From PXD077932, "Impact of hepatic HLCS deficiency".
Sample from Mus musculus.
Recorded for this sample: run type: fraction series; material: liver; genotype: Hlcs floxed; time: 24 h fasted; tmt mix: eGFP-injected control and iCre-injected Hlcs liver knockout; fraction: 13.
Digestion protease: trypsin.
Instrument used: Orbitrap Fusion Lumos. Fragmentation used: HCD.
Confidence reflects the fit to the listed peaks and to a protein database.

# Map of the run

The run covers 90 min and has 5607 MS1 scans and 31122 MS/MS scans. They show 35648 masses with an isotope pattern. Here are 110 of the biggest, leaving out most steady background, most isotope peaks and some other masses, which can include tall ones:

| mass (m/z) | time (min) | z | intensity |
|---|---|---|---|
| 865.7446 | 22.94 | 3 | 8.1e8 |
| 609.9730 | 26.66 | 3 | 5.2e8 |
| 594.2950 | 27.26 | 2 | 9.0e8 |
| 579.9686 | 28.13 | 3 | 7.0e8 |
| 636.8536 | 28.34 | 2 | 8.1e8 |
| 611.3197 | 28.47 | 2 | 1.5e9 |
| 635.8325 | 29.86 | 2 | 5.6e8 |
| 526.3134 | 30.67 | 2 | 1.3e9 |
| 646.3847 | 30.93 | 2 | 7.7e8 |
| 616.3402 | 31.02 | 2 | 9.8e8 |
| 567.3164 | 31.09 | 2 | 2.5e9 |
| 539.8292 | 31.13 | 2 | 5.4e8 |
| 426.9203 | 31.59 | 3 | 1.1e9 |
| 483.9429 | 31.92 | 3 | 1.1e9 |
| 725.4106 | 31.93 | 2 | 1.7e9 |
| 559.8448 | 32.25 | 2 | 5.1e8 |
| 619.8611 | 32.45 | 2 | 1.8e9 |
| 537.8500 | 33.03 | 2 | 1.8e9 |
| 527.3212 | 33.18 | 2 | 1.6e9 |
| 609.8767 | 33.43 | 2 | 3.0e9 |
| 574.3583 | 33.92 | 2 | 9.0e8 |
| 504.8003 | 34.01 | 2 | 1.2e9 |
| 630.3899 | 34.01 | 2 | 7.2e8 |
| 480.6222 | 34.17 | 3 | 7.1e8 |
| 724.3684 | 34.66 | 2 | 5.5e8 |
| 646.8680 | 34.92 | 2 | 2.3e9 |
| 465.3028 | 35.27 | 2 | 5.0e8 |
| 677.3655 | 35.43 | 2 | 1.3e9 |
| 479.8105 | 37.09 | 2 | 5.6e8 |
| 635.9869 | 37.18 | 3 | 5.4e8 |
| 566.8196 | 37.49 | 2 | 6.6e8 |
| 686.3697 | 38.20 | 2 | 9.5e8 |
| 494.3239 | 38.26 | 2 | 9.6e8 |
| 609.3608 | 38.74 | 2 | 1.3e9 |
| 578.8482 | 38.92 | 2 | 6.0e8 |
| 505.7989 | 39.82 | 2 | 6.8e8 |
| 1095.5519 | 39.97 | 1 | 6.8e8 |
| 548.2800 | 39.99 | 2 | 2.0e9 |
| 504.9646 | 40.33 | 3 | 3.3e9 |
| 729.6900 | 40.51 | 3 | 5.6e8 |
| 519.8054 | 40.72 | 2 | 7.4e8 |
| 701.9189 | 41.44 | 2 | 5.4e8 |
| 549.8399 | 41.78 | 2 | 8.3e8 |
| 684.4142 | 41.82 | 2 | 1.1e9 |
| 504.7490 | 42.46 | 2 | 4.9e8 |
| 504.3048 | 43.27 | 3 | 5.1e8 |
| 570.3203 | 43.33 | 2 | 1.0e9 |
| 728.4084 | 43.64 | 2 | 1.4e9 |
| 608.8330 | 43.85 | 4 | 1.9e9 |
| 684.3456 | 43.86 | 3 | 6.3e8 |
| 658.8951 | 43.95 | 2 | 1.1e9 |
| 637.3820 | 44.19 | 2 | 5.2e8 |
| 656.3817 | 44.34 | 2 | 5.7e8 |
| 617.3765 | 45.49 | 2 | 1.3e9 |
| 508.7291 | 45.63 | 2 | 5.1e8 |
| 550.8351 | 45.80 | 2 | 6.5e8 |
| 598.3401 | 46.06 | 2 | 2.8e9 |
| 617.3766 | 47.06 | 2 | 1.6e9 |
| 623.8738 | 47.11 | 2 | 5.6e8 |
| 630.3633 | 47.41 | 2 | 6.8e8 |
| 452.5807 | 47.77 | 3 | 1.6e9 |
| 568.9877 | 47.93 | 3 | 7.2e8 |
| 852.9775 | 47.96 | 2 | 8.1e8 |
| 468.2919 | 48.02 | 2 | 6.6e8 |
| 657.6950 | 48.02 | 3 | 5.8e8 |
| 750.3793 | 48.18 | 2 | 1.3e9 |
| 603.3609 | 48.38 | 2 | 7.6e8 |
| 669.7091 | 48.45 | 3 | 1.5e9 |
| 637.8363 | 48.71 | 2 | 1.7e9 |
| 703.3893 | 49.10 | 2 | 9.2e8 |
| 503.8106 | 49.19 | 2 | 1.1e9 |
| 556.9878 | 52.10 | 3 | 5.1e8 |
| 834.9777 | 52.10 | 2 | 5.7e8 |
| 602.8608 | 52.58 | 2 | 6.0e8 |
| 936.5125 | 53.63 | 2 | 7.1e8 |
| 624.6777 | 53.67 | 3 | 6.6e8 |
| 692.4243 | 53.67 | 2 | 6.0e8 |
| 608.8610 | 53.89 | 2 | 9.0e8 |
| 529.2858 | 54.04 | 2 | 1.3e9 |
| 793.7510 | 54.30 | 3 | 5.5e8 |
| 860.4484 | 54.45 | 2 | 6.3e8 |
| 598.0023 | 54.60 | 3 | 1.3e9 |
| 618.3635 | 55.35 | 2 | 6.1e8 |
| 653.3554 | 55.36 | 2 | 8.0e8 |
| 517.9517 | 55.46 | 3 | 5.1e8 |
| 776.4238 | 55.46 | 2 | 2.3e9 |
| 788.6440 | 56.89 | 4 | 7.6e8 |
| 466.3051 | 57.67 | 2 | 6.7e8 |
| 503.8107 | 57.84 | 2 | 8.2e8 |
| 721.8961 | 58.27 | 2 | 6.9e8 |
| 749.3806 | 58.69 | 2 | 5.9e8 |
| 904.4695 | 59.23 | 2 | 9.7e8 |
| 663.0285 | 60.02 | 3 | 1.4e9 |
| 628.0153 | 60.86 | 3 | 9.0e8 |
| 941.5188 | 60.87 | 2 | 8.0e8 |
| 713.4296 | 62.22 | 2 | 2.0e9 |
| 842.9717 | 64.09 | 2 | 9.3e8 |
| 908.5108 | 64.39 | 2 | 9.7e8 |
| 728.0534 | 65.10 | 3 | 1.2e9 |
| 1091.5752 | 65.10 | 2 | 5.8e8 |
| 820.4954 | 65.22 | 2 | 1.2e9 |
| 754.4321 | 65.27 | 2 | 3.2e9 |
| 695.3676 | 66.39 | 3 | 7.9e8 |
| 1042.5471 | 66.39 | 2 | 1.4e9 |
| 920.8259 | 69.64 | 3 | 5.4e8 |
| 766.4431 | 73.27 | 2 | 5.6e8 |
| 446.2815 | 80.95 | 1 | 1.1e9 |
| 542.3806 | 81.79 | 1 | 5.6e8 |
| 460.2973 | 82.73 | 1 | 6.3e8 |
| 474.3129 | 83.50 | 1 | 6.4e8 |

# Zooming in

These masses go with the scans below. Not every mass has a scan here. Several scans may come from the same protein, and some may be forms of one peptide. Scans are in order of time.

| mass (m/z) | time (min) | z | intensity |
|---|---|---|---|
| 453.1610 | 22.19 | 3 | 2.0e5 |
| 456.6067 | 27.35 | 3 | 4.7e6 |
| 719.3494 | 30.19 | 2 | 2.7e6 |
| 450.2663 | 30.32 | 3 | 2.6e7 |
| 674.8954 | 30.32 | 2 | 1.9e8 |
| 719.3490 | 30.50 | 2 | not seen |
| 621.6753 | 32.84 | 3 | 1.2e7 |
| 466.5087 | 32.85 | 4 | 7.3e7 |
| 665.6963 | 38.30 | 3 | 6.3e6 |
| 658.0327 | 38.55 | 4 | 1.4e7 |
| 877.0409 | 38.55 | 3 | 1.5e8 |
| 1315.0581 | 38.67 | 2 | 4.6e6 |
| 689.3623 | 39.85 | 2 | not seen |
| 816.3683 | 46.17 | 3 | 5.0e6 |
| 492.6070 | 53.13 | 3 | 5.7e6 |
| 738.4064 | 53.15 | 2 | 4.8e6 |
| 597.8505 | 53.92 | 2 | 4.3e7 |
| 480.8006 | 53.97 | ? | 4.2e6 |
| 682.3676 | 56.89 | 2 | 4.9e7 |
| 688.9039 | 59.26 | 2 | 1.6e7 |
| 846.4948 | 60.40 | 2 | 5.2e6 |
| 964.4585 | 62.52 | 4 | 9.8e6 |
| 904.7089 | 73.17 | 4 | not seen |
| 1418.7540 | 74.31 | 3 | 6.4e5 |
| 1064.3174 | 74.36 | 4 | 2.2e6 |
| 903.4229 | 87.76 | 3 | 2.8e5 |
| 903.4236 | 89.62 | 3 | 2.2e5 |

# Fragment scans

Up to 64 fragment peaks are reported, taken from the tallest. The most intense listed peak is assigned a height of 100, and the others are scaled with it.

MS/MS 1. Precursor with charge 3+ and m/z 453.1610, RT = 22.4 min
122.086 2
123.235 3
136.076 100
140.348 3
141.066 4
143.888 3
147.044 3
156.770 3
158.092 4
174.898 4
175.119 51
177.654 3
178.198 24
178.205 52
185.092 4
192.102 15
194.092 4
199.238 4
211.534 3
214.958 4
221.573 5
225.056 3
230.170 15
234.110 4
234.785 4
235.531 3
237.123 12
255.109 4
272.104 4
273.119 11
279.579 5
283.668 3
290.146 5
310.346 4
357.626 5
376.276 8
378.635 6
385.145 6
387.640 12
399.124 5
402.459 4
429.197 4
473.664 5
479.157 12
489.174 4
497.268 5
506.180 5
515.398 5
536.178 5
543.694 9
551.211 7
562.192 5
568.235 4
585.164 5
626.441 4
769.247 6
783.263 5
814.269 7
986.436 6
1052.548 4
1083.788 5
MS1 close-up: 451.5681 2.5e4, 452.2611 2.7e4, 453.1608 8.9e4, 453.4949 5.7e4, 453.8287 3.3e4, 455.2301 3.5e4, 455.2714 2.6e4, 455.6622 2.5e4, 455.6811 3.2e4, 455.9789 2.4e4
Top hit: not identified

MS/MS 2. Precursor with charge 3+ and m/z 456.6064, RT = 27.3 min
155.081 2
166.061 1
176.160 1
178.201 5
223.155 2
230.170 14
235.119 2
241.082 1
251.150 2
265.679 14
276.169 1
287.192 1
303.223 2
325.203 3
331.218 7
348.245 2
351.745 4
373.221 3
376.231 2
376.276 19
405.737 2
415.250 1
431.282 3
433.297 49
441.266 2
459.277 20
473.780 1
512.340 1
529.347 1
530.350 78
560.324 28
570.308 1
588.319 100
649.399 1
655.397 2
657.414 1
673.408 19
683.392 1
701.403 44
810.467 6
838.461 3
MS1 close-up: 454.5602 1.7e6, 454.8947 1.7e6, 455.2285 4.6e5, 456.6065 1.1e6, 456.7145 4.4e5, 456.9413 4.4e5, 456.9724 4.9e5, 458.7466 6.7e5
Top hit: [+229.1629]-TQELHPGK[+229.1629]
Conf.: 0.99
Other contenders: none
Protein: Sterol O-acyltransferase 2 (Soat2, O88908)
Interpreted peaks:
| m/z | ion |
|---|---|
| 155.08 | int PG |
| 223.16 | int LH-28 |
| 230.17 | tag ion |
| 235.12 | int HP |
| 251.15 | int LH |
| 265.68 | y3^2 |
| 303.22 | a1 |
| 331.22 | b1 |
| 376.28 | y1 |
| 431.28 | a2 |
| 433.30 | y2 |
| 441.27 | b2-18 |
| 459.28 | b2 |
| 512.34 | y3-18 |
| 530.35 | y3 |
| 560.32 | a3 |
| 570.31 | b3-18 |
| 588.32 | b3 |
| 649.40 | y4-18 |
| 673.41 | a4 |
| 683.39 | b4-18 |
| 701.40 | b4 |
| 810.47 | a5 |
| 838.46 | b5 |

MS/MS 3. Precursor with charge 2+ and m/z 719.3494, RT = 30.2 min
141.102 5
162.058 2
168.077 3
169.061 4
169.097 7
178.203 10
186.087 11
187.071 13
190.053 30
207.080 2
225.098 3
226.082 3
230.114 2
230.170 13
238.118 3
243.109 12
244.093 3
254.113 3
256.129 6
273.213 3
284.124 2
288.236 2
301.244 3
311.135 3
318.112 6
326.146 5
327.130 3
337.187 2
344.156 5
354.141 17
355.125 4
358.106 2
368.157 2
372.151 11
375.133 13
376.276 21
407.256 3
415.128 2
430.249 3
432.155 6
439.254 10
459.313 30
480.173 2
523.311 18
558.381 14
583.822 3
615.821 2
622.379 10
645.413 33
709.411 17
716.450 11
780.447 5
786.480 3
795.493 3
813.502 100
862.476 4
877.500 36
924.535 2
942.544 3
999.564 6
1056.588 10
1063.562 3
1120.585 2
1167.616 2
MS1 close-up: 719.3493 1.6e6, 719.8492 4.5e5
Top hit: [+42.0106]-M[+15.9949]QGGEPASVM[+15.9949]K[+229.1629]
Conf.: 0.99
Other contenders: none
Protein: Oxysterol-binding protein-related protein 11 (Osbpl11, Q8CI95)
Interpreted peaks:
| m/z | ion |
|---|---|
| 162.06 | a1 |
| 190.05 | b1 |
| 226.08 | int GGE-18 |
| 230.17 | tag ion |
| 238.12 | int PAS-18 |
| 243.11 | int QGG |
| 244.09 | int GGE |
| 254.11 | b2-64 |
| 256.13 | int PAS |
| 284.12 | int GEP |
| 311.14 | b3-64 |
| 318.11 | b2 |
| 358.11 | b3-17 |
| 368.16 | b4-64 |
| 372.15 | int QGGE |
| 375.13 | b3 |
| 376.28 | y1 |
| 407.26 | y6-64^2 |
| 415.13 | b4-17 |
| 430.25 | y6-18^2 |
| 432.16 | b4 |
| 439.25 | y6^2 |
| 459.31 | y2-64 |
| 523.31 | y2 |
| 558.38 | y3-64 |
| 615.82 | y10-18^2 |
| 622.38 | y3 |
| 645.41 | y4-64 |
| 709.41 | y4 |
| 716.45 | y5-64 |
| 780.45 | y5 |
| 813.50 | y6-64 |
| 877.50 | y6 |
| 942.54 | y7-64 |
| 999.56 | y8-64 |
| 1056.59 | y9-64 |
| 1063.56 | y8 |
| 1120.59 | y9 |

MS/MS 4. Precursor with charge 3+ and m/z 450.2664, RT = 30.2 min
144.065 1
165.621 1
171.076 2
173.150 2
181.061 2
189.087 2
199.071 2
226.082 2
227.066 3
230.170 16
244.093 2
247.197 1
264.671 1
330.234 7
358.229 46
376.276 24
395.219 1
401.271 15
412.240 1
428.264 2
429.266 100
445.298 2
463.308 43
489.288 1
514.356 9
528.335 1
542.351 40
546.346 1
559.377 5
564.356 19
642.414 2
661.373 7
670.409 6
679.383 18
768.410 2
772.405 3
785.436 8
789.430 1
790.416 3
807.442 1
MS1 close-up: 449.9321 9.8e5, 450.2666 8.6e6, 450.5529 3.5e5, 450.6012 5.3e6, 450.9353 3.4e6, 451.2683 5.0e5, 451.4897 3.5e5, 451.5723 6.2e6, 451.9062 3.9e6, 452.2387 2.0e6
Top hit: [+229.1629]-QALQDTSK[+229.1629]
Conf.: 0.99
Other contenders: none
Protein: 2-hydroxyacyl-CoA lyase 1 (Hacl1, Q9QXE0)
Interpreted peaks:
| m/z | ion |
|---|---|
| 171.08 | int TS-18 |
| 189.09 | int TS |
| 230.17 | tag ion |
| 244.09 | int QD |
| 330.23 | a1 |
| 358.23 | b1 |
| 376.28 | y1 |
| 395.22 | y5-18^2 |
| 401.27 | a2 |
| 412.24 | b2-17 |
| 429.27 | b2 |
| 445.30 | y2-18 |
| 463.31 | y2 |
| 514.36 | a3 |
| 542.35 | b3 |
| 546.35 | y3-18 |
| 564.36 | y3 |
| 642.41 | a4 |
| 661.37 | y4-18 |
| 670.41 | b4 |
| 679.38 | y4 |
| 768.41 | b5-17 |
| 785.44 | b5 |
| 789.43 | y5-18 |
| 790.42 | y5-17 |
| 807.44 | y5 |

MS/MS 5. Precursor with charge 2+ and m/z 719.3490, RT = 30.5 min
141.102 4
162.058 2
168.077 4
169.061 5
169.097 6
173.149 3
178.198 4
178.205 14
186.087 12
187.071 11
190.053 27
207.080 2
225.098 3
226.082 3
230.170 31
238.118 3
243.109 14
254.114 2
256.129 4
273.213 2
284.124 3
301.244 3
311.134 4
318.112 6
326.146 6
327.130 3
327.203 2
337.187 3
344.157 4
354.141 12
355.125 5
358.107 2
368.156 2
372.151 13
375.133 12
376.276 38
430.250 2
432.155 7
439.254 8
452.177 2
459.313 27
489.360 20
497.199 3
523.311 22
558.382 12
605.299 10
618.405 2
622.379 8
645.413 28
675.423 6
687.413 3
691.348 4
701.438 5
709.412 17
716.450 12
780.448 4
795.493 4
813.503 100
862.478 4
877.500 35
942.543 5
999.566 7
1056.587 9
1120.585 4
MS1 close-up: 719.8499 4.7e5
Same precursor as scan 3 and at about the same time. Shared peaks include scan 3's y1, y2, y3, y4, y5, y6, y6^2 and y9.
Top hit: [+42.0106]-M[+15.9949]QGGEPASVM[+15.9949]K[+229.1629]
Conf.: 0.99
Other contenders: none
Protein: Oxysterol-binding protein-related protein 11 (Osbpl11, Q8CI95)
Interpreted peaks:
| m/z | ion |
|---|---|
| 162.06 | a1 |
| 190.05 | b1 |
| 230.17 | tag ion |
| 238.12 | int PAS-18 |
| 243.11 | int QGG |
| 254.11 | b2-64 |
| 256.13 | int PAS |
| 284.12 | int GEP |
| 311.13 | b3-64 |
| 318.11 | b2 |
| 358.11 | b3-17 |
| 368.16 | b4-64 |
| 372.15 | int QGGE |
| 375.13 | b3 |
| 376.28 | y1 |
| 430.25 | y6-18^2 |
| 432.16 | b4 |
| 439.25 | y6^2 |
| 459.31 | y2-64 |
| 497.20 | b5-64 |
| 523.31 | y2 |
| 558.38 | y3-64 |
| 622.38 | y3 |
| 645.41 | y4-64 |
| 709.41 | y4 |
| 716.45 | y5-64 |
| 780.45 | y5 |
| 813.50 | y6-64 |
| 877.50 | y6 |
| 942.54 | y7-64 |
| 999.57 | y8-64 |
| 1056.59 | y9-64 |
| 1120.59 | y9 |

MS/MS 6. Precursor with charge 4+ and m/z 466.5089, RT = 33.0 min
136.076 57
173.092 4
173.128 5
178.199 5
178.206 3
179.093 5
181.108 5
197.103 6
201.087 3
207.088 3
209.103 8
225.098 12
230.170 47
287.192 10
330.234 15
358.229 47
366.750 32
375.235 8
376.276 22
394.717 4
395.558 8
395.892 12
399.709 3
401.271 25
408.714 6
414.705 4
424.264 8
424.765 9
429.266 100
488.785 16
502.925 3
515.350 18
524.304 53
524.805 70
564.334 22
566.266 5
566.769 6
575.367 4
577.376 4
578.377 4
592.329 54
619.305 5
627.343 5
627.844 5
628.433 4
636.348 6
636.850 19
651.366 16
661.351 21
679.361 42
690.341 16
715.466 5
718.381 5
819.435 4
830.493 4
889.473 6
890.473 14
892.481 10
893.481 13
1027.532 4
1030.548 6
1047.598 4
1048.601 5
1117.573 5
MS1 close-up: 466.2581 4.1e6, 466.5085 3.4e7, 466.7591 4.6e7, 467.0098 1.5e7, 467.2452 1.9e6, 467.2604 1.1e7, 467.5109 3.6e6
Top hit: [+229.1629]-GAAYSHAEDSIRK[+229.1629]
Conf.: 0.99
Other contenders: none
Protein: 2-hydroxyacyl-CoA lyase 1 (Hacl1, Q9QXE0)
Interpreted peaks:
| m/z | ion |
|---|---|
| 136.08 | imm Y |
| 173.09 | int AE-28 |
| 181.11 | int HA-28 |
| 197.10 | int SH-28 |
| 201.09 | int AE |
| 207.09 | int SH-18 |
| 209.10 | int HA |
| 225.10 | int SH |
| 230.17 | tag ion |
| 287.19 | b1 |
| 330.23 | a2 |
| 358.23 | b2 |
| 366.75 | y4^2 |
| 376.28 | y1 |
| 395.56 | y8^3 |
| 399.71 | b6-18^2 |
| 401.27 | a3 |
| 408.71 | b6^2 |
| 424.26 | y5^2 |
| 429.27 | b3 |
| 488.79 | y6^2 |
| 515.35 | y2-17 |
| 524.30 | y7^2 |
| 524.81 | y7^2 13C |
| 564.33 | a4 |
| 566.27 | b9^2 |
| 566.77 | b9^2 13C |
| 592.33 | b4 |
| 627.34 | y9-18^2 |
| 627.84 | y9-18^2 13C |
| 628.43 | y3-17 |
| 636.35 | y9^2 |
| 651.37 | a5 |
| 661.35 | b5-18 |
| 679.36 | b5 |
| 715.47 | y4-17 |
| 830.49 | y5-17 |
| 1047.60 | y7 |
| 1048.60 | y7 13C |

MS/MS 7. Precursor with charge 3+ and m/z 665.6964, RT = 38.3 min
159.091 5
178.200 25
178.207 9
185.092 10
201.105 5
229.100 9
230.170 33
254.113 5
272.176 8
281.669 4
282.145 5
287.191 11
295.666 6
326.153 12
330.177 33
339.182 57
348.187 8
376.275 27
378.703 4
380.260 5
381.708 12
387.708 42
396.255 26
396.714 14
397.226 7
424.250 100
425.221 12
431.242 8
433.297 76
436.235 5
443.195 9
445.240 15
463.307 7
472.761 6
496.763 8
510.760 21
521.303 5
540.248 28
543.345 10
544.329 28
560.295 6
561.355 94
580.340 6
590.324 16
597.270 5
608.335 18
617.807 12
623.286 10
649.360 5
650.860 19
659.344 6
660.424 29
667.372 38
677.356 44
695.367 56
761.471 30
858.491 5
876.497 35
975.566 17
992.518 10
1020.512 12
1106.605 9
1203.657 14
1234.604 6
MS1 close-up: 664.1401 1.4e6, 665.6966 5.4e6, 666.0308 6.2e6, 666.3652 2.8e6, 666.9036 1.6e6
Top hit: [+229.1629]-GHPSSPPMVDTVQGK[+229.1629]
Conf.: 0.99
Other contenders: none
Protein: Carboxylesterase 1E (Ces1e, Q64176)
Interpreted peaks:
| m/z | ion |
|---|---|
| 185.09 | int PS |
| 201.11 | int PM-28 |
| 229.10 | int PM |
| 230.17 | tag ion |
| 282.15 | int SPP |
| 287.19 | b1 |
| 295.67 | b4-18^2 |
| 326.15 | int PPM |
| 339.18 | b5-18^2 |
| 348.19 | b5^2 |
| 376.28 | y1 |
| 387.71 | b6-18^2 |
| 396.26 | a2 |
| 396.71 | b6^2 |
| 424.25 | b2 |
| 425.22 | int PPMV |
| 433.30 | y2 |
| 436.24 | b7-18^2 |
| 443.20 | int PMVD |
| 445.24 | b7^2 |
| 510.76 | b8^2 |
| 521.30 | b3 |
| 540.25 | int PPMVD |
| 543.35 | y3-18 |
| 544.33 | y3-17 |
| 560.30 | b9^2 |
| 561.36 | y3 |
| 580.34 | a4 |
| 590.32 | b4-18 |
| 597.27 | int PSSPPM |
| 608.34 | b4 |
| 617.81 | b10^2 |
| 650.86 | y10^2 |
| 660.42 | y4 |
| 667.37 | a5 |
| 677.36 | b5-18 |
| 695.37 | b5 |
| 761.47 | y5 |
| 858.49 | y6-18 |
| 876.50 | y6 |
| 975.57 | y7 |
| 992.52 | a8 |
| 1020.51 | b8 |
| 1106.61 | y8 |
| 1203.66 | y9 |
| 1234.60 | b10 |

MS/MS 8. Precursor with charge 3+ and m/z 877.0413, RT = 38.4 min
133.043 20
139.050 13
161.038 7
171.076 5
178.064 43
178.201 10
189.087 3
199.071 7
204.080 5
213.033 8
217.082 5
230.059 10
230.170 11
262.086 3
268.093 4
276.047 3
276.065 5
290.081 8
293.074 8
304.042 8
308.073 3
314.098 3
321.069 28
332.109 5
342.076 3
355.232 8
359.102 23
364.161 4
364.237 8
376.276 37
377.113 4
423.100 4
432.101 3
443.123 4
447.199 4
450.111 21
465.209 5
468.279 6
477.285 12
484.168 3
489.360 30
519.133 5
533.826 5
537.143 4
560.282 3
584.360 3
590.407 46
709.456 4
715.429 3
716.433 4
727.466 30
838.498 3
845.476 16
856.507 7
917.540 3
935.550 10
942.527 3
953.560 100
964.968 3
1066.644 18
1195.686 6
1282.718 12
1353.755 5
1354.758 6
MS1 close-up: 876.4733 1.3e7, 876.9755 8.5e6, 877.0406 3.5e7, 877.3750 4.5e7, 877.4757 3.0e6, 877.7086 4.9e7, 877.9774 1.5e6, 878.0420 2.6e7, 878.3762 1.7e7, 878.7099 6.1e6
Top hit: C[+57.0215]C[+57.0215]ESTSEDC[+57.0215]M[+15.9949]ASELPEHTIK[+229.1629]
Conf.: 0.99
Other contenders: none
Protein: Vitamin D-binding protein (Gc, P21614)
Interpreted peaks:
| m/z | ion |
|---|---|
| 133.04 | a1 |
| 171.08 | int ST-18 |
| 189.09 | int ST |
| 199.07 | int ES-18 |
| 217.08 | int ES |
| 230.17 | tag ion |
| 262.09 | int C[+57.0215]E-28 |
| 276.07 | int DC[+57.0215] |
| 290.08 | int C[+57.0215]E |
| 293.07 | a2 |
| 308.07 | int C[+57.0215]M[+15.9949] |
| 314.10 | int SED-18 |
| 321.07 | b2 |
| 332.11 | int SED |
| 355.23 | y4-18^2 |
| 359.10 | int C[+57.0215]ES-18 |
| 364.16 | int PEH |
| 364.24 | y4^2 |
| 376.28 | y1 |
| 377.11 | int C[+57.0215]ES |
| 423.10 | int DC[+57.0215]M[+15.9949] |
| 432.10 | b3-18 |
| 450.11 | b3 |
| 465.21 | int PEHT |
| 468.28 | y6-18^2 |
| 477.29 | y6^2 |
| 489.36 | y2 |
| 519.13 | b4-18 |
| 533.83 | y7^2 |
| 537.14 | b4 |
| 590.41 | y3 |
| 709.46 | y4-18 |
| 727.47 | y4 |
| 838.50 | y5-18 |
| 856.51 | y5 |
| 935.55 | y6-18 |
| 953.56 | y6 |
| 1066.64 | y7 |
| 1195.69 | y8 |
| 1282.72 | y9 |
| 1353.76 | y10 |
| 1354.76 | y10 13C |

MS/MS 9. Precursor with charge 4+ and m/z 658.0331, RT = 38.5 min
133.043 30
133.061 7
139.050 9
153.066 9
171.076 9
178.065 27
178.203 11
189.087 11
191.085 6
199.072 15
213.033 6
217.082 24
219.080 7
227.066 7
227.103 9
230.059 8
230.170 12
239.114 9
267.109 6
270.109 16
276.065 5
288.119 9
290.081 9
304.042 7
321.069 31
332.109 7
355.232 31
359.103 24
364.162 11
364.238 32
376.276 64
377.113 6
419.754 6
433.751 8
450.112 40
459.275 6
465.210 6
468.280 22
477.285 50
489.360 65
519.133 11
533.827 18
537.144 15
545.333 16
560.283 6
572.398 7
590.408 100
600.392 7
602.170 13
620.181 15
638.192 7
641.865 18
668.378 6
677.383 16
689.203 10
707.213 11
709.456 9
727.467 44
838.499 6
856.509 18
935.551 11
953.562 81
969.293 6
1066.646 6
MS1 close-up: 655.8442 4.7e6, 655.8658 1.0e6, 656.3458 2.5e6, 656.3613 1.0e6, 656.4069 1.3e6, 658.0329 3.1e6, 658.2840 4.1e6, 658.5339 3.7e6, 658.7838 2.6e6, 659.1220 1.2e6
Same neutral mass as scan 8, at another charge and at about the same time. Shared peaks include scan 8's y3, y4, y4^2, y5, y6, y6^2, y7 and y7^2.
Top hit: C[+57.0215]C[+57.0215]ESTSEDC[+57.0215]M[+15.9949]ASELPEHTIK[+229.1629]
Conf.: 0.99
Other contenders: none
Protein: Vitamin D-binding protein (Gc, P21614)
Interpreted peaks:
| m/z | ion |
|---|---|
| 133.04 | a1 |
| 171.08 | int ST-18 |
| 189.09 | int ST |
| 191.09 | int M[+15.9949]A-28 |
| 199.07 | int ES-18 |
| 217.08 | int ES |
| 219.08 | int M[+15.9949]A |
| 227.10 | int PE |
| 230.17 | tag ion |
| 239.11 | int HT |
| 267.11 | int EH |
| 270.11 | int ASE-18 |
| 276.07 | int DC[+57.0215] |
| 288.12 | int ASE |
| 290.08 | int C[+57.0215]E |
| 321.07 | b2 |
| 332.11 | int SED |
| 355.23 | y4-18^2 |
| 359.10 | int C[+57.0215]ES-18 |
| 364.16 | int PEH |
| 364.24 | y4^2 |
| 376.28 | y1 |
| 377.11 | int C[+57.0215]ES |
| 419.75 | y5-18^2 |
| 450.11 | b3 |
| 465.21 | int PEHT |
| 468.28 | y6-18^2 |
| 477.29 | y6^2 |
| 489.36 | y2 |
| 519.13 | b4-18 |
| 533.83 | y7^2 |
| 537.14 | b4 |
| 572.40 | y3-18 |
| 590.41 | y3 |
| 620.18 | b5-18 |
| 638.19 | b5 |
| 641.87 | y9^2 |
| 668.38 | y10-18^2 |
| 677.38 | y10^2 |
| 707.21 | b6-18 |
| 709.46 | y4-18 |
| 727.47 | y4 |
| 838.50 | y5-18 |
| 856.51 | y5 |
| 935.55 | y6-18 |
| 953.56 | y6 |
| 969.29 | b8 |
| 1066.65 | y7 |

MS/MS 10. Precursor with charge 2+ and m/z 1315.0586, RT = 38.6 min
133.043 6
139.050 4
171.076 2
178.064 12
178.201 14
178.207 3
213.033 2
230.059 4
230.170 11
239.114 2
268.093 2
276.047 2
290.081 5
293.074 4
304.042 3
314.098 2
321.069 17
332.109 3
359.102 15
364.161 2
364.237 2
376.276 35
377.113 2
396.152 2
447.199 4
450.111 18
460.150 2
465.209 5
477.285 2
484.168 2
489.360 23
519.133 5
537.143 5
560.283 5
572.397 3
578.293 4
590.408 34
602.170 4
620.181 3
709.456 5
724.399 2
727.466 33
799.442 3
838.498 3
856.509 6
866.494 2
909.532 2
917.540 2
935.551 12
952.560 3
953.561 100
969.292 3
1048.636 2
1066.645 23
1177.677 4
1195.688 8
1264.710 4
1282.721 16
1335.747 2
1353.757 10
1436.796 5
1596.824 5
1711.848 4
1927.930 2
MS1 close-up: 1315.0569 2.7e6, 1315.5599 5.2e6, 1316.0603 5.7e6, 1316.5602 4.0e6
The same neutral mass as scan 8, at another charge and at about the same time. Shared peaks include that scan's y3, y4, y5, y6, y7, y8, y9 and y10.
Top hit: C[+57.0215]C[+57.0215]ESTSEDC[+57.0215]M[+15.9949]ASELPEHTIK[+229.1629]
Conf.: 0.99
Other contenders: none
Protein: Vitamin D-binding protein (Gc, P21614)
Interpreted peaks:
| m/z | ion |
|---|---|
| 133.04 | a1 |
| 230.17 | tag ion |
| 239.11 | int HT |
| 290.08 | int C[+57.0215]E |
| 293.07 | a2 |
| 314.10 | int SED-18 |
| 321.07 | b2 |
| 332.11 | int SED |
| 359.10 | int C[+57.0215]ES-18 |
| 364.16 | int PEH |
| 376.28 | y1 |
| 377.11 | int C[+57.0215]ES |
| 450.11 | b3 |
| 465.21 | int PEHT |
| 489.36 | y2 |
| 519.13 | b4-18 |
| 537.14 | b4 |
| 572.40 | y3-18 |
| 578.29 | int PEHTI |
| 590.41 | y3 |
| 620.18 | b5-18 |
| 709.46 | y4-18 |
| 727.47 | y4 |
| 838.50 | y5-18 |
| 856.51 | y5 |
| 935.55 | y6-18 |
| 953.56 | y6 |
| 969.29 | b8 |
| 1048.64 | y7-18 |
| 1066.65 | y7 |
| 1177.68 | y8-18 |
| 1195.69 | y8 |
| 1264.71 | y9-18 |
| 1282.72 | y9 |
| 1335.75 | y10-18 |
| 1353.76 | y10 |
| 1436.80 | y11-64 |
| 1596.82 | y12-64 |
| 1711.85 | y13-64 |
| 1927.93 | y15-64 |

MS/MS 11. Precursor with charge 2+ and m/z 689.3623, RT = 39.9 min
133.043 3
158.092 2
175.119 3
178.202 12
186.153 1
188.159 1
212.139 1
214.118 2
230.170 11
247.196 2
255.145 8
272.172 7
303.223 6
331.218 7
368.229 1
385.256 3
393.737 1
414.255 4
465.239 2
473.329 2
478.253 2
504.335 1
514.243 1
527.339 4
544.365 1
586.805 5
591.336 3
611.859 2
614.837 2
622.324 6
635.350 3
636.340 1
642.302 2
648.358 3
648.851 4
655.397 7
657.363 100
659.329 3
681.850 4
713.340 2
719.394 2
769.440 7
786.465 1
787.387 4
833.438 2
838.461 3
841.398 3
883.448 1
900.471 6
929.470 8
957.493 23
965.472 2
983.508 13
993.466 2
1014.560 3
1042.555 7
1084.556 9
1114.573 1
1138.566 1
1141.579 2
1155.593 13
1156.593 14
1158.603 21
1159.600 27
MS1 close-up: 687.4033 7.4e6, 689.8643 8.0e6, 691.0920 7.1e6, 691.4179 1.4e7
Top hit: [+229.1629]-TM[+15.9949]LQNC[+57.0215]LPR
Conf.: 0.99
Other contenders: none
Protein: 2-hydroxyacyl-CoA lyase 1 (Hacl1, Q9QXE0)
Interpreted peaks:
| m/z | ion |
|---|---|
| 133.04 | imm C(cam) |
| 158.09 | y1-17 |
| 175.12 | y1 |
| 230.17 | tag ion |
| 255.15 | y2-17 |
| 272.17 | y2 |
| 303.22 | a1 |
| 331.22 | b1 |
| 368.23 | y3-17 |
| 385.26 | y3 |
| 414.26 | b2-64 |
| 478.25 | b2 |
| 527.34 | b3-64 |
| 591.34 | b3 |
| 642.30 | y5-17 |
| 655.40 | b4-64 |
| 657.36 | p-64^2 |
| 659.33 | y5 |
| 719.39 | b4 |
| 769.44 | b5-64 |
| 787.39 | y6 |
| 833.44 | b5 |
| 883.45 | y7-17 |
| 900.47 | y7 |
| 929.47 | b6-64 |
| 965.47 | a6 |
| 983.51 | y8-64 |
| 993.47 | b6 |
| 1042.56 | b7-64 |

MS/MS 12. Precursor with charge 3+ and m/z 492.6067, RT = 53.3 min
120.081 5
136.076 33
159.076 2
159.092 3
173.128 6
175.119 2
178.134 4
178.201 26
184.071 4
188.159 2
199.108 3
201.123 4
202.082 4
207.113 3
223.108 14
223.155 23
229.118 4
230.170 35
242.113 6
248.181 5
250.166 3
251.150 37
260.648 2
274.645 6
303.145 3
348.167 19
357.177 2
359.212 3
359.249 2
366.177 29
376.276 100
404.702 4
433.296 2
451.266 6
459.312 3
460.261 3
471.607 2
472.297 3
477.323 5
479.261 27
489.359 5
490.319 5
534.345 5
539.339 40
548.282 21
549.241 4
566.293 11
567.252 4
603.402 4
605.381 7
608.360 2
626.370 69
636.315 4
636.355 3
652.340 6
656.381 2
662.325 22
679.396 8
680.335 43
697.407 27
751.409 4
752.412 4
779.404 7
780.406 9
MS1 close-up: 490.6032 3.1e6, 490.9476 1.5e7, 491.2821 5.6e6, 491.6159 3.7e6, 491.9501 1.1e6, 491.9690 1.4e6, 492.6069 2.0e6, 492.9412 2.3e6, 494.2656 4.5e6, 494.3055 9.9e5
Top hit: HLDLSNVASYK[+229.1629]
Conf.: 0.99
Other contenders: none
Protein: Protein kinase C and casein kinase substrate in neurons protein 2 (Pacsin2, Q9WVE8)
Interpreted peaks:
| m/z | ion |
|---|---|
| 136.08 | imm Y |
| 159.08 | int AS |
| 173.13 | int LS-28 |
| 184.07 | int SN-18 |
| 201.12 | int LS |
| 202.08 | int SN |
| 223.16 | a2 |
| 229.12 | int LD |
| 230.17 | tag ion |
| 251.15 | b2 |
| 274.65 | b5-18^2 |
| 348.17 | b3-18 |
| 359.25 | y1-17 |
| 366.18 | b3 |
| 376.28 | y1 |
| 451.27 | a4 |
| 479.26 | b4 |
| 539.34 | y2 |
| 548.28 | b5-18 |
| 566.29 | b5 |
| 608.36 | y3-18 |
| 626.37 | y3 |
| 652.34 | a6 |
| 662.33 | b6-18 |
| 679.40 | y4-18 |
| 680.34 | b6 |
| 697.41 | y4 |
| 751.41 | a7 |
| 779.40 | b7 |

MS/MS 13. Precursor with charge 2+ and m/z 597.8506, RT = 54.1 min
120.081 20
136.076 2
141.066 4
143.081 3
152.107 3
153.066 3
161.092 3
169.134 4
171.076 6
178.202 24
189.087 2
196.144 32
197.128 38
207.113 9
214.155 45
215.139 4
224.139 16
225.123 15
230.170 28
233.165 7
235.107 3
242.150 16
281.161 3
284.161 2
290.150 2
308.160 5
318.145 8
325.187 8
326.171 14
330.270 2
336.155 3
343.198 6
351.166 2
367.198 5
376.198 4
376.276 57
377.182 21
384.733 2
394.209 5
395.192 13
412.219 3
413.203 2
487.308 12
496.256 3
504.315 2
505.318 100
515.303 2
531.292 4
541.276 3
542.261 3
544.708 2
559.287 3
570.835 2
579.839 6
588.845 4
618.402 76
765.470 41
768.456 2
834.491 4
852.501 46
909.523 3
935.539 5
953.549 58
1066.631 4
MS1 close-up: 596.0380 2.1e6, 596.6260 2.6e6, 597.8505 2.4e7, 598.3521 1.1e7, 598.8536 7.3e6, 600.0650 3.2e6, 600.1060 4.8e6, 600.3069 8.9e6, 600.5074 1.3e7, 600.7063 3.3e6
Top hit: QLTSFIEK[+229.1629]
Conf.: 0.99
Other contenders: none
Protein: Vitamin D-binding protein (Gc, P21614)
Interpreted peaks:
| m/z | ion |
|---|---|
| 120.08 | imm F |
| 161.09 | int TS-28 |
| 171.08 | int TS-18 |
| 189.09 | int TS |
| 197.13 | int LT-18 |
| 207.11 | int SF-28 |
| 214.16 | a2 |
| 215.14 | int LT |
| 224.14 | b2-18 |
| 225.12 | b2-17 |
| 230.17 | tag ion |
| 235.11 | int SF |
| 242.15 | b2 |
| 318.15 | int TSF-18 |
| 325.19 | b3-18 |
| 326.17 | b3-17 |
| 336.16 | int TSF |
| 343.20 | b3 |
| 376.28 | y1 |
| 412.22 | b4-18 |
| 413.20 | b4-17 |
| 487.31 | y2-18 |
| 505.32 | y2 |
| 559.29 | b5-18 |
| 588.85 | p-18^2 |
| 618.40 | y3 |
| 765.47 | y4 |
| 834.49 | y5-18 |
| 852.50 | y5 |
| 935.54 | y6-18 |
| 953.55 | y6 |
| 1066.63 | y7 |

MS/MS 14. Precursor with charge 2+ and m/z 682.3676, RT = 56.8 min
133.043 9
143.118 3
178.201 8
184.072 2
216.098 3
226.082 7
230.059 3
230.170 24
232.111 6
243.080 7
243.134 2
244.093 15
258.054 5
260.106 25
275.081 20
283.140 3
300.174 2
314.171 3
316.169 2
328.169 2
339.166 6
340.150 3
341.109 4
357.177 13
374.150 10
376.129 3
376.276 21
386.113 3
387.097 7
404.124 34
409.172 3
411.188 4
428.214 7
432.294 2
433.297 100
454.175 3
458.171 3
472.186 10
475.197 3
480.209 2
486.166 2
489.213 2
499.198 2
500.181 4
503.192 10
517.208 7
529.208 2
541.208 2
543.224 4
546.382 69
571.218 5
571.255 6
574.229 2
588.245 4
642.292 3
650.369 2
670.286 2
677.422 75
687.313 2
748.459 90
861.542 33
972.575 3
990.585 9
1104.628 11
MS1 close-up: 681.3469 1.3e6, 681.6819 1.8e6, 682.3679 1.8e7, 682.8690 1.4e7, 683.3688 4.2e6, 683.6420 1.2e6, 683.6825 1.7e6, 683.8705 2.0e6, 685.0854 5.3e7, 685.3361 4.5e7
Top hit: VC[+57.0215]NELAMLGK[+229.1629]
Conf.: 0.99
Other contenders: none
Protein: Vitamin D-binding protein (Gc, P21614)
Interpreted peaks:
| m/z | ion |
|---|---|
| 133.04 | imm C(cam) |
| 216.10 | int NE-28 |
| 226.08 | int NE-18 |
| 230.17 | tag ion |
| 232.11 | a2 |
| 243.13 | int EL |
| 244.09 | int NE |
| 260.11 | b2 |
| 275.08 | int C[+57.0215]N |
| 314.17 | int ELA |
| 316.17 | int LAM |
| 339.17 | int NEL-18 |
| 357.18 | int NEL |
| 374.15 | b3 |
| 376.28 | y1 |
| 386.11 | int C[+57.0215]NE-18 |
| 404.12 | int C[+57.0215]NE |
| 428.21 | int NELA |
| 433.30 | y2 |
| 475.20 | a4 |
| 486.17 | b4-17 |
| 503.19 | b4 |
| 517.21 | int C[+57.0215]NEL |
| 546.38 | y3 |
| 670.29 | b6-17 |
| 677.42 | y4 |
| 687.31 | b6 |
| 748.46 | y5 |
| 861.54 | y6 |
| 972.58 | y7-18 |
| 990.59 | y7 |
| 1104.63 | y8 |

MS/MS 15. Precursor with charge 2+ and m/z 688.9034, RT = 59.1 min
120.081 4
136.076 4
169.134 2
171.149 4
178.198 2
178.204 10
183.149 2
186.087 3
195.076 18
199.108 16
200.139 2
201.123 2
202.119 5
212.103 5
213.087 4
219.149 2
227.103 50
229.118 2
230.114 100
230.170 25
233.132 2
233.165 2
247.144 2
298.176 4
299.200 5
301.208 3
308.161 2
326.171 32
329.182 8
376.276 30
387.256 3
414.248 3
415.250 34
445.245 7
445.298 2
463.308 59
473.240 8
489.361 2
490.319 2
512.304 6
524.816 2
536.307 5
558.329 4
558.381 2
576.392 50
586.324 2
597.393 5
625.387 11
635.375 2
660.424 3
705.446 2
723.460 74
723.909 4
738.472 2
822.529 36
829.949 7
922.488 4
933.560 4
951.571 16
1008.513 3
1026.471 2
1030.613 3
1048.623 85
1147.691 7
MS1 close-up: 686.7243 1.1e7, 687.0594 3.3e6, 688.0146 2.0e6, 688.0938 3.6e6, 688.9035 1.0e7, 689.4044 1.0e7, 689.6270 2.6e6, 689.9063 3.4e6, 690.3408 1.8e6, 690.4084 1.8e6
Top hit: TQVPEVFLSK[+229.1629]
Conf.: 0.99
Other contenders: none
Protein: Vitamin D-binding protein (Gc, P21614)
Interpreted peaks:
| m/z | ion |
|---|---|
| 120.08 | imm F |
| 199.11 | int PE-28 |
| 201.12 | int LS |
| 202.12 | a2 |
| 212.10 | b2-18 |
| 213.09 | b2-17 |
| 219.15 | int VF-28 |
| 227.10 | int PE |
| 229.12 | int EV |
| 230.11 | b2 |
| 230.17 | tag ion |
| 247.14 | int VF |
| 308.16 | int VPE-18 |
| 326.17 | int VPE |
| 329.18 | b3 |
| 376.28 | y1 |
| 445.30 | y2-18 |
| 463.31 | y2 |
| 473.24 | int PEVF |
| 524.82 | y7^2 |
| 558.38 | y3-18 |
| 576.39 | y3 |
| 586.32 | int PEVFL |
| 705.45 | y4-18 |
| 723.46 | y4 |
| 822.53 | y5 |
| 933.56 | y6-18 |
| 951.57 | y6 |
| 1030.61 | y7-18 |
| 1048.62 | y7 |
| 1147.69 | y8 |

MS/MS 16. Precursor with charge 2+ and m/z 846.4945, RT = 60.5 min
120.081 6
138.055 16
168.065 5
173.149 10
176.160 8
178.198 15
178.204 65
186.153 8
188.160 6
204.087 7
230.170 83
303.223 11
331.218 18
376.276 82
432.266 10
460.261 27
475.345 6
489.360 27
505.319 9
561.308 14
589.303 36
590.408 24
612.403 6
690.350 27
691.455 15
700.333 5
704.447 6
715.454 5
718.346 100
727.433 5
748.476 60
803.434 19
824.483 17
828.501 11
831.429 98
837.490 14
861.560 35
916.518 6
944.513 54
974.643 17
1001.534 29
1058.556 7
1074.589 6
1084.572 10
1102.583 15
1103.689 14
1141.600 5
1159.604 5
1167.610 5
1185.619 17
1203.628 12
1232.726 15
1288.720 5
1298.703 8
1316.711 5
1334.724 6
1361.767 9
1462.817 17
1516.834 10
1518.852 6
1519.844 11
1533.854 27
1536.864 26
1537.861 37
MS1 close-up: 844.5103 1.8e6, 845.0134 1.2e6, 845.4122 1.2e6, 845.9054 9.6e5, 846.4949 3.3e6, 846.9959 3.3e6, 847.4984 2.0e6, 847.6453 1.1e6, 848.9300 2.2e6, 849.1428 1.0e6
Top hit: [+229.1629]-TEEELLGTTLK[+229.1629]
Conf.: 0.99
Other contenders: none
Protein: Carboxylesterase 1E (Ces1e, Q64176)
Interpreted peaks:
| m/z | ion |
|---|---|
| 230.17 | tag ion |
| 303.22 | a1 |
| 331.22 | b1 |
| 376.28 | y1 |
| 432.27 | a2 |
| 460.26 | b2 |
| 489.36 | y2 |
| 561.31 | a3 |
| 589.30 | b3 |
| 590.41 | y3 |
| 690.35 | a4 |
| 691.46 | y4 |
| 700.33 | b4-18 |
| 718.35 | b4 |
| 748.48 | y5 |
| 803.43 | a5 |
| 831.43 | b5 |
| 837.49 | p-18^2 |
| 861.56 | y6 |
| 916.52 | a6 |
| 944.51 | b6 |
| 974.64 | y7 |
| 1001.53 | b7 |
| 1074.59 | a8 |
| 1084.57 | b8-18 |
| 1102.58 | b8 |
| 1103.69 | y8 |
| 1185.62 | b9-18 |
| 1203.63 | b9 |
| 1232.73 | y9 |
| 1288.72 | a10 |
| 1298.70 | b10-18 |
| 1316.71 | b10 |
| 1361.77 | y10 |

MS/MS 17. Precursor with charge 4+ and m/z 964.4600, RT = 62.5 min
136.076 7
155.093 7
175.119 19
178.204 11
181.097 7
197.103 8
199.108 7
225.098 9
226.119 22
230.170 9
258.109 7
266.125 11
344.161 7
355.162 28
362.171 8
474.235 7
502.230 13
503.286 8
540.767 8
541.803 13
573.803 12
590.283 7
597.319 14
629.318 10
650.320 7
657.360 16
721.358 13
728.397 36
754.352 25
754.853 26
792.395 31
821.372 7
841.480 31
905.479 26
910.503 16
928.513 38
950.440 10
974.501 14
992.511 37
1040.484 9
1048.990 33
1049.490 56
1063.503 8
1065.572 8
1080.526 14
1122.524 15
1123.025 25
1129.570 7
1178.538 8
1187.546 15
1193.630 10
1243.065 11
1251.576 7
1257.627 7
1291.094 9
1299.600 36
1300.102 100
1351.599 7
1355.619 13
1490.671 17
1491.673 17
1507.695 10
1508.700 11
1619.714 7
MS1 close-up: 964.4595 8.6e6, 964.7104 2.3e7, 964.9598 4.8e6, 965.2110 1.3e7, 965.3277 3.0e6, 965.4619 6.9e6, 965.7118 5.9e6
Top hit: [+229.1629]-LC[+57.0215]M[+15.9949]AALSHQPQEFPTYVEPTNDEIC[+57.0215]EAFRR
Conf.: 0.90
Other contenders: none
Protein: Vitamin D-binding protein (Gc, P21614)
Interpreted peaks:
| m/z | ion |
|---|---|
| 136.08 | imm Y |
| 175.12 | y1 |
| 230.17 | tag ion |
| 344.16 | int PTY-18 |
| 355.16 | int PQE |
| 362.17 | int PTY |
| 502.23 | int PQEF |
| 503.29 | b2 |
| 540.77 | y8^2 |
| 590.28 | int PTYVE |
| 629.32 | b9^2 |
| 650.32 | b3 |
| 657.36 | b4-64 |
| 721.36 | b4 |
| 728.40 | b5-64 |
| 754.35 | y12^2 |
| 754.85 | y12^2 13C |
| 792.40 | b5 |
| 821.37 | y6-17 |
| 841.48 | b6-64 |
| 905.48 | b6 |
| 928.51 | b7-64 |
| 974.50 | b7-18 |
| 992.51 | b7 |
| 1040.48 | y17-17^2 |
| 1048.99 | y17^2 |
| 1049.49 | y17^2 13C |
| 1063.50 | y8-17 |
| 1065.57 | b8-64 |
| 1080.53 | y8 |
| 1122.52 | y18^2 |
| 1123.03 | y18^2 13C |
| 1129.57 | b8 |
| 1193.63 | b9-64 |
| 1257.63 | b9 |
| 1291.09 | y21-17^2 |
| 1299.60 | y21^2 |
| 1300.10 | y21^2 13C |
| 1490.67 | y12-17 |
| 1491.67 | y12-17 13C |
| 1507.70 | y12 |
| 1508.70 | y12 13C |
| 1619.71 | y13-17 |

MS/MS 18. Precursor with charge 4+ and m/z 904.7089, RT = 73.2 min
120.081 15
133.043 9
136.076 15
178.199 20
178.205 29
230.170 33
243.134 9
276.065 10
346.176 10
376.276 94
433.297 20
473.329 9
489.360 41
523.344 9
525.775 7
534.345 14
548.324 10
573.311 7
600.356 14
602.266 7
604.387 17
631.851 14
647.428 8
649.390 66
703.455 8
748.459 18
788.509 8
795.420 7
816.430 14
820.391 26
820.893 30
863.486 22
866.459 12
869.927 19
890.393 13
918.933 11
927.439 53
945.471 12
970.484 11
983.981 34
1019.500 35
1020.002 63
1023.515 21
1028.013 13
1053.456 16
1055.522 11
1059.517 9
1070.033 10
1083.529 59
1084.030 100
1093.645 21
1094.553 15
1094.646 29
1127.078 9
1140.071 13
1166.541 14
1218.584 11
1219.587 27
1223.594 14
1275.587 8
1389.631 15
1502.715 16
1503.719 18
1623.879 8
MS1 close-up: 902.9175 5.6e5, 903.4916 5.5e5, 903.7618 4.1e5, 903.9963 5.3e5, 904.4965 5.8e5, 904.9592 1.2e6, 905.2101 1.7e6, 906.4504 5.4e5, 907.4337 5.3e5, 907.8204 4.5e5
Top hit: [+229.1629]-GAELSEENSEGGLHVDLAQIIEAC[+57.0215]DVC[+57.0215]LK[+229.1629] isolated at M+1
Conf.: 0.99
Other contenders: none
Protein: Eukaryotic translation initiation factor 3 subunit M (Eif3m, Q99JX4)
Interpreted peaks:
| m/z | ion |
|---|---|
| 133.04 | imm C(cam) |
| 230.17 | tag ion |
| 243.13 | int EL |
| 276.07 | int C[+57.0215]D |
| 376.28 | y1 |
| 489.36 | y2 |
| 600.36 | b4 |
| 649.39 | y3 |
| 748.46 | y4 |
| 816.43 | b6 |
| 820.39 | b14^2 |
| 820.89 | b14^2 13C |
| 863.49 | y5 |
| 869.93 | b15^2 |
| 918.93 | b16-17^2 |
| 927.44 | b16^2 |
| 945.47 | b7 |
| 983.98 | b17^2 |
| 1019.50 | b18^2 |
| 1020.00 | b18^2 13C |
| 1023.52 | y6 |
| 1059.52 | b8 |
| 1083.53 | b19^2 |
| 1084.03 | b19^2 13C |
| 1094.55 | y7 |
| 1140.07 | b20^2 |
| 1223.59 | y8 |
| 1275.59 | b10 |
| 1389.63 | b12 |
| 1502.72 | b13 |
| 1503.72 | b13 13C |

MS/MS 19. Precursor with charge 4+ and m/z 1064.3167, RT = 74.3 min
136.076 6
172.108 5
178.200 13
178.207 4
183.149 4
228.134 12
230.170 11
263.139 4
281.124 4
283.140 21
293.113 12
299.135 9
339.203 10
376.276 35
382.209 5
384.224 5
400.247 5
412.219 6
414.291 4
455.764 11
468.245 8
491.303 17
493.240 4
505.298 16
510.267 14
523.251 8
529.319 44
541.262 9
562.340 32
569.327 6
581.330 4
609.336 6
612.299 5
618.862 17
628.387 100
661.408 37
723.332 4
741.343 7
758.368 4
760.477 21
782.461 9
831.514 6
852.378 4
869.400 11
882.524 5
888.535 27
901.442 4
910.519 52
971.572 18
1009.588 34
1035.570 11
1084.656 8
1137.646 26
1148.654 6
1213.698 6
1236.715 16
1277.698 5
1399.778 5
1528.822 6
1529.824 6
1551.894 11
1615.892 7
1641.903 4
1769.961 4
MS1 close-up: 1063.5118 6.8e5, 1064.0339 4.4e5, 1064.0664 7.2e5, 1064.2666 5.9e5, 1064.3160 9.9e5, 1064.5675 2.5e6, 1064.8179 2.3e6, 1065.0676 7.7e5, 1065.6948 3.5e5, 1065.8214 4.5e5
Top hit: [+229.1629]-AIDVPGQVQVYELQPSNLEAEQPLQEIM[+15.9949]GAVVADK[+229.1629] isolated at M+1
Conf.: 0.98
Other contenders: none
Protein: BAG family molecular chaperone regulator 3 (Bag3, Q9JLV1)
Interpreted peaks:
| m/z | ion |
|---|---|
| 136.08 | imm Y |
| 228.13 | int QV |
| 230.17 | tag ion |
| 263.14 | int VY |
| 281.12 | int PSN-18 |
| 283.14 | int PGQ |
| 293.11 | int YE |
| 299.14 | int PSN |
| 339.20 | int LQP |
| 376.28 | y1 |
| 382.21 | int VPGQ |
| 412.22 | int PSNL |
| 414.29 | b2 |
| 468.25 | int ELQP |
| 491.30 | y2 |
| 510.27 | int PGQVQ |
| 529.32 | b3 |
| 541.26 | int PSNLE |
| 562.34 | y3 |
| 581.33 | int PLQEI |
| 609.34 | int PGQVQV |
| 612.30 | int PSNLEA |
| 628.39 | b4 |
| 661.41 | y4 |
| 760.48 | y5 |
| 782.46 | b6 |
| 831.51 | y6 |
| 882.52 | a7 |
| 888.54 | y7 |
| 910.52 | b7 |
| 971.57 | y8-64 |
| 1009.59 | b8 |
| 1035.57 | y8 |
| 1084.66 | y9-64 |
| 1137.65 | b9 |
| 1148.65 | y9 |
| 1213.70 | y10-64 |
| 1236.72 | b10 |
| 1277.70 | y10 |
| 1399.78 | b11 |
| 1528.82 | b12 |
| 1529.82 | b12 13C |
| 1551.89 | y13-64 |
| 1615.89 | y13 |
| 1641.90 | b13 |
| 1769.96 | b14 |

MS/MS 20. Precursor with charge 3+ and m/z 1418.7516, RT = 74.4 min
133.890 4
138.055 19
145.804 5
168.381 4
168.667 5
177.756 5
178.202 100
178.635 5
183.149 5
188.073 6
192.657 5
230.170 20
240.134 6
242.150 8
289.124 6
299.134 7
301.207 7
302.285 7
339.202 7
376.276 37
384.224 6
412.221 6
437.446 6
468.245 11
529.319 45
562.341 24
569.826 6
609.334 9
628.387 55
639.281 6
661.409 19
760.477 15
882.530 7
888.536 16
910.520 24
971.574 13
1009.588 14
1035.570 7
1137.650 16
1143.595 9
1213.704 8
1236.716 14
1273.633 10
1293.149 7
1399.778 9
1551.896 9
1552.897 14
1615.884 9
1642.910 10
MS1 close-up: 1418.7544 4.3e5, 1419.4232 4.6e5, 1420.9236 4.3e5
Top hit: [+229.1629]-AIDVPGQVQVYELQPSNLEAEQPLQEIM[+15.9949]GAVVADK[+229.1629] isolated at M+1
Conf.: 0.80
Other contenders: anything else (0.20)
Protein: BAG family molecular chaperone regulator 3 (Bag3, Q9JLV1), if the peptide is right
Interpreted peaks:
| m/z | ion |
|---|---|
| 230.17 | tag ion |
| 242.15 | int LQ |
| 299.13 | int PSN |
| 301.21 | b1 |
| 339.20 | int LQP |
| 376.28 | y1 |
| 412.22 | int PSNL |
| 468.25 | int ELQP |
| 529.32 | b3 |
| 562.34 | y3 |
| 609.33 | int PGQVQV |
| 628.39 | b4 |
| 661.41 | y4 |
| 760.48 | y5 |
| 882.53 | a7 |
| 888.54 | y7 |
| 910.52 | b7 |
| 971.57 | y8-64 |
| 1009.59 | b8 |
| 1035.57 | y8 |
| 1137.65 | b9 |
| 1213.70 | y10-64 |
| 1236.72 | b10 |
| 1399.78 | b11 |
| 1551.90 | y13-64 |
| 1552.90 | y13-64 13C |
| 1615.88 | y13 |

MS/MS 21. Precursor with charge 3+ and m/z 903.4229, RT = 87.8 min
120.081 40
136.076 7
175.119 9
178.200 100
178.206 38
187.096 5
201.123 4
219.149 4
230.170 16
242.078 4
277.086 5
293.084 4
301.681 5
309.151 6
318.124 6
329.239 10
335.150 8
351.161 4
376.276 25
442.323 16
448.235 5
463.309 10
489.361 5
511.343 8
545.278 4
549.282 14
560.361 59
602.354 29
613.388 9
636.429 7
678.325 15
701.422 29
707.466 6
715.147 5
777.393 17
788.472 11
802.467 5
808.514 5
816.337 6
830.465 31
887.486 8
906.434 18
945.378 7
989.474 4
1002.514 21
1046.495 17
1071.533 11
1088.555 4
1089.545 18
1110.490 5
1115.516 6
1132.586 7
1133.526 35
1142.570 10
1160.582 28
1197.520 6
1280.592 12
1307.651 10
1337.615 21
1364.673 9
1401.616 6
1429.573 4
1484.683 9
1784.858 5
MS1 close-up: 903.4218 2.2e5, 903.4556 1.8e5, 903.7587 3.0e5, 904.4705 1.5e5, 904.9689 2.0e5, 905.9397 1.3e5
Top hit: [+229.1629]-VIC[+57.0215]VEGDSAFGFSGM[+15.9949]EVETIC[+57.0215]R
Conf.: 0.99
Other contenders: none
Protein: 2-hydroxyacyl-CoA lyase 1 (Hacl1, Q9QXE0)
Interpreted peaks:
| m/z | ion |
|---|---|
| 120.08 | imm F |
| 175.12 | y1 |
| 230.17 | tag ion |
| 277.09 | int M[+15.9949]E |
| 318.12 | y2-17 |
| 329.24 | b1 |
| 335.15 | y2 |
| 442.32 | b2 |
| 448.24 | y3 |
| 549.28 | y4 |
| 602.35 | b3 |
| 678.33 | y5 |
| 701.42 | b4 |
| 777.39 | y6 |
| 802.47 | a5 |
| 830.47 | b5 |
| 887.49 | b6 |
| 906.43 | y7 |
| 989.47 | y8-64 |
| 1002.51 | b7 |
| 1046.50 | y9-64 |
| 1071.53 | b8-18 |
| 1089.55 | b8 |
| 1110.49 | y9 |
| 1132.59 | a9 |
| 1133.53 | y10-64 |
| 1142.57 | b9-18 |
| 1160.58 | b9 |
| 1197.52 | y10 |
| 1280.59 | y11-64 |
| 1307.65 | b10 |
| 1337.62 | y12-64 |
| 1364.67 | b11 |
| 1401.62 | y12 |
| 1484.68 | y13-64 |

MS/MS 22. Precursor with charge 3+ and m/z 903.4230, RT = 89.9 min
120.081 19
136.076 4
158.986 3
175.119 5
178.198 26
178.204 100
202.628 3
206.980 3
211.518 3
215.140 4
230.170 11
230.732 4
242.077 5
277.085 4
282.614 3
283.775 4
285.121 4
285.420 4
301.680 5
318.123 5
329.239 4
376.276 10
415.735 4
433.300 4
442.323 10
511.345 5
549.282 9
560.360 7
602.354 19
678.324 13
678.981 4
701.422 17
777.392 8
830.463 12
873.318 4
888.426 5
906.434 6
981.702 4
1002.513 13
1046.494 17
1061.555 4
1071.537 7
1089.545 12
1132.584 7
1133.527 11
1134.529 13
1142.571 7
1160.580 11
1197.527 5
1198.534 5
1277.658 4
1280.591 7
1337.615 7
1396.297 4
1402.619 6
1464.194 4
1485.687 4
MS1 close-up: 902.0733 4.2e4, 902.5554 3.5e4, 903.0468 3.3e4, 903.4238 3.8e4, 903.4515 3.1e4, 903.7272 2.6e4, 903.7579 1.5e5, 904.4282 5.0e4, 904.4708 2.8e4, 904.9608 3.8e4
Same precursor as scan 21, but 2 min later. Recurring here: that scan's b8, b9, y1, y4, y5, y6, y7 and y10.
Top hit: [+229.1629]-VIC[+57.0215]VEGDSAFGFSGM[+15.9949]EVETIC[+57.0215]R
Conf.: 0.99
Other contenders: none
Protein: 2-hydroxyacyl-CoA lyase 1 (Hacl1, Q9QXE0)
Interpreted peaks:
| m/z | ion |
|---|---|
| 120.08 | imm F |
| 175.12 | y1 |
| 230.17 | tag ion |
| 318.12 | y2-17 |
| 329.24 | b1 |
| 442.32 | b2 |
| 549.28 | y4 |
| 602.35 | b3 |
| 678.32 | y5 |
| 701.42 | b4 |
| 777.39 | y6 |
| 830.46 | b5 |
| 888.43 | y7-18 |
| 906.43 | y7 |
| 1002.51 | b7 |
| 1046.49 | y9-64 |
| 1061.56 | a8 |
| 1071.54 | b8-18 |
| 1089.55 | b8 |
| 1132.58 | a9 |
| 1133.53 | y10-64 |
| 1134.53 | y10-64 13C |
| 1142.57 | b9-18 |
| 1160.58 | b9 |
| 1197.53 | y10 |
| 1198.53 | y10 13C |
| 1280.59 | y11-64 |
| 1337.62 | y12-64 |

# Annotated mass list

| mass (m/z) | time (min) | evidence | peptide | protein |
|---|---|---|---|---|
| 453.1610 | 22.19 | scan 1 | not assigned | - |
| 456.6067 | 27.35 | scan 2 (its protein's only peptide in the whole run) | [+229.1629]-TQELHPGK[+229.1629] | Soat2 (rests on one peptide) |
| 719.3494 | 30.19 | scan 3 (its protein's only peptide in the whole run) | [+42.0106]-M[+15.9949]QGGEPASVM[+15.9949]K[+229.1629] | Osbpl11 (rests on one peptide) |
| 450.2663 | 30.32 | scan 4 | [+229.1629]-QALQDTSK[+229.1629] | Hacl1 |
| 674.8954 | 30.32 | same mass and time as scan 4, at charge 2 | [+229.1629]-QALQDTSK[+229.1629] | Hacl1 |
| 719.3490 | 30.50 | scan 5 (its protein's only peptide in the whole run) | [+42.0106]-M[+15.9949]QGGEPASVM[+15.9949]K[+229.1629] | Osbpl11 (rests on one peptide) |
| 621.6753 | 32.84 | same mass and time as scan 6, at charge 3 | [+229.1629]-GAAYSHAEDSIRK[+229.1629] | Hacl1 |
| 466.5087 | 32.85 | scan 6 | [+229.1629]-GAAYSHAEDSIRK[+229.1629] | Hacl1 |
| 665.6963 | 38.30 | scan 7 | [+229.1629]-GHPSSPPMVDTVQGK[+229.1629] | Ces1e |
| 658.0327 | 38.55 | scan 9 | C[+57.0215]C[+57.0215]ESTSEDC[+57.0215]M[+15.9949]ASELPEHTIK[+229.1629] | Gc |
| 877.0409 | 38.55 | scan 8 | C[+57.0215]C[+57.0215]ESTSEDC[+57.0215]M[+15.9949]ASELPEHTIK[+229.1629] | Gc |
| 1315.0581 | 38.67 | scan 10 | C[+57.0215]C[+57.0215]ESTSEDC[+57.0215]M[+15.9949]ASELPEHTIK[+229.1629] | Gc |
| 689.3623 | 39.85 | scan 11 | [+229.1629]-TM[+15.9949]LQNC[+57.0215]LPR | Hacl1 |
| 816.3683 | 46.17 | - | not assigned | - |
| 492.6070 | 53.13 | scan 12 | HLDLSNVASYK[+229.1629] | Pacsin2 |
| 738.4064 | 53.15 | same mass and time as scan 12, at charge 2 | HLDLSNVASYK[+229.1629] | Pacsin2 |
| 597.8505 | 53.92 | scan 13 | QLTSFIEK[+229.1629] | Gc |
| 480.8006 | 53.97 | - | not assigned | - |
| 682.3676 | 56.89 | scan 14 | VC[+57.0215]NELAMLGK[+229.1629] | Gc |
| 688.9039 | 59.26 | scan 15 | TQVPEVFLSK[+229.1629] | Gc |
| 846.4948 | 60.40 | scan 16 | [+229.1629]-TEEELLGTTLK[+229.1629] | Ces1e |
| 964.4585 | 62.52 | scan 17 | [+229.1629]-LC[+57.0215]M[+15.9949]AALSHQPQEFPTYVEPTNDEIC[+57.0215]EAFRR | Gc |
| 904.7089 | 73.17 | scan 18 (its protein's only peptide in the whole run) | [+229.1629]-GAELSEENSEGGLHVDLAQIIEAC[+57.0215]DVC[+57.0215]LK[+229.1629] isolated at M+1 | Eif3m (rests on one peptide) |
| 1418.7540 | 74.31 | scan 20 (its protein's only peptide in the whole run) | [+229.1629]-AIDVPGQVQVYELQPSNLEAEQPLQEIM[+15.9949]GAVVADK[+229.1629] isolated at M+1 (uncertain) | Bag3, if the peptide is right (rests on one peptide) |
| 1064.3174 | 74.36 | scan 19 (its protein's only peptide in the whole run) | [+229.1629]-AIDVPGQVQVYELQPSNLEAEQPLQEIM[+15.9949]GAVVADK[+229.1629] isolated at M+1 | Bag3 (rests on one peptide) |
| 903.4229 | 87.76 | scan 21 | [+229.1629]-VIC[+57.0215]VEGDSAFGFSGM[+15.9949]EVETIC[+57.0215]R | Hacl1 |
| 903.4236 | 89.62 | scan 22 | [+229.1629]-VIC[+57.0215]VEGDSAFGFSGM[+15.9949]EVETIC[+57.0215]R | Hacl1 |

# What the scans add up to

- Scans 4, 6, 11, 21 and 22: 4 peptides of 2-hydroxyacyl-CoA lyase 1 (Hacl1, Q9QXE0). These scans cover residues 226-238, 410-418, 452-473 and 547-554 of its 581 residues.
- Scans 7 and 16: 2 peptides of Carboxylesterase 1E (Ces1e, Q64176). These scans cover residues 19-33 and 290-300 of its 562 residues.
- Scans 8, 9, 10, 13, 14, 15 and 17: 5 peptides of Vitamin D-binding protein (Gc, P21614). These scans cover residues 28-37, 121-150, 265-284, 354-363 and 395-402 of its 476 residues.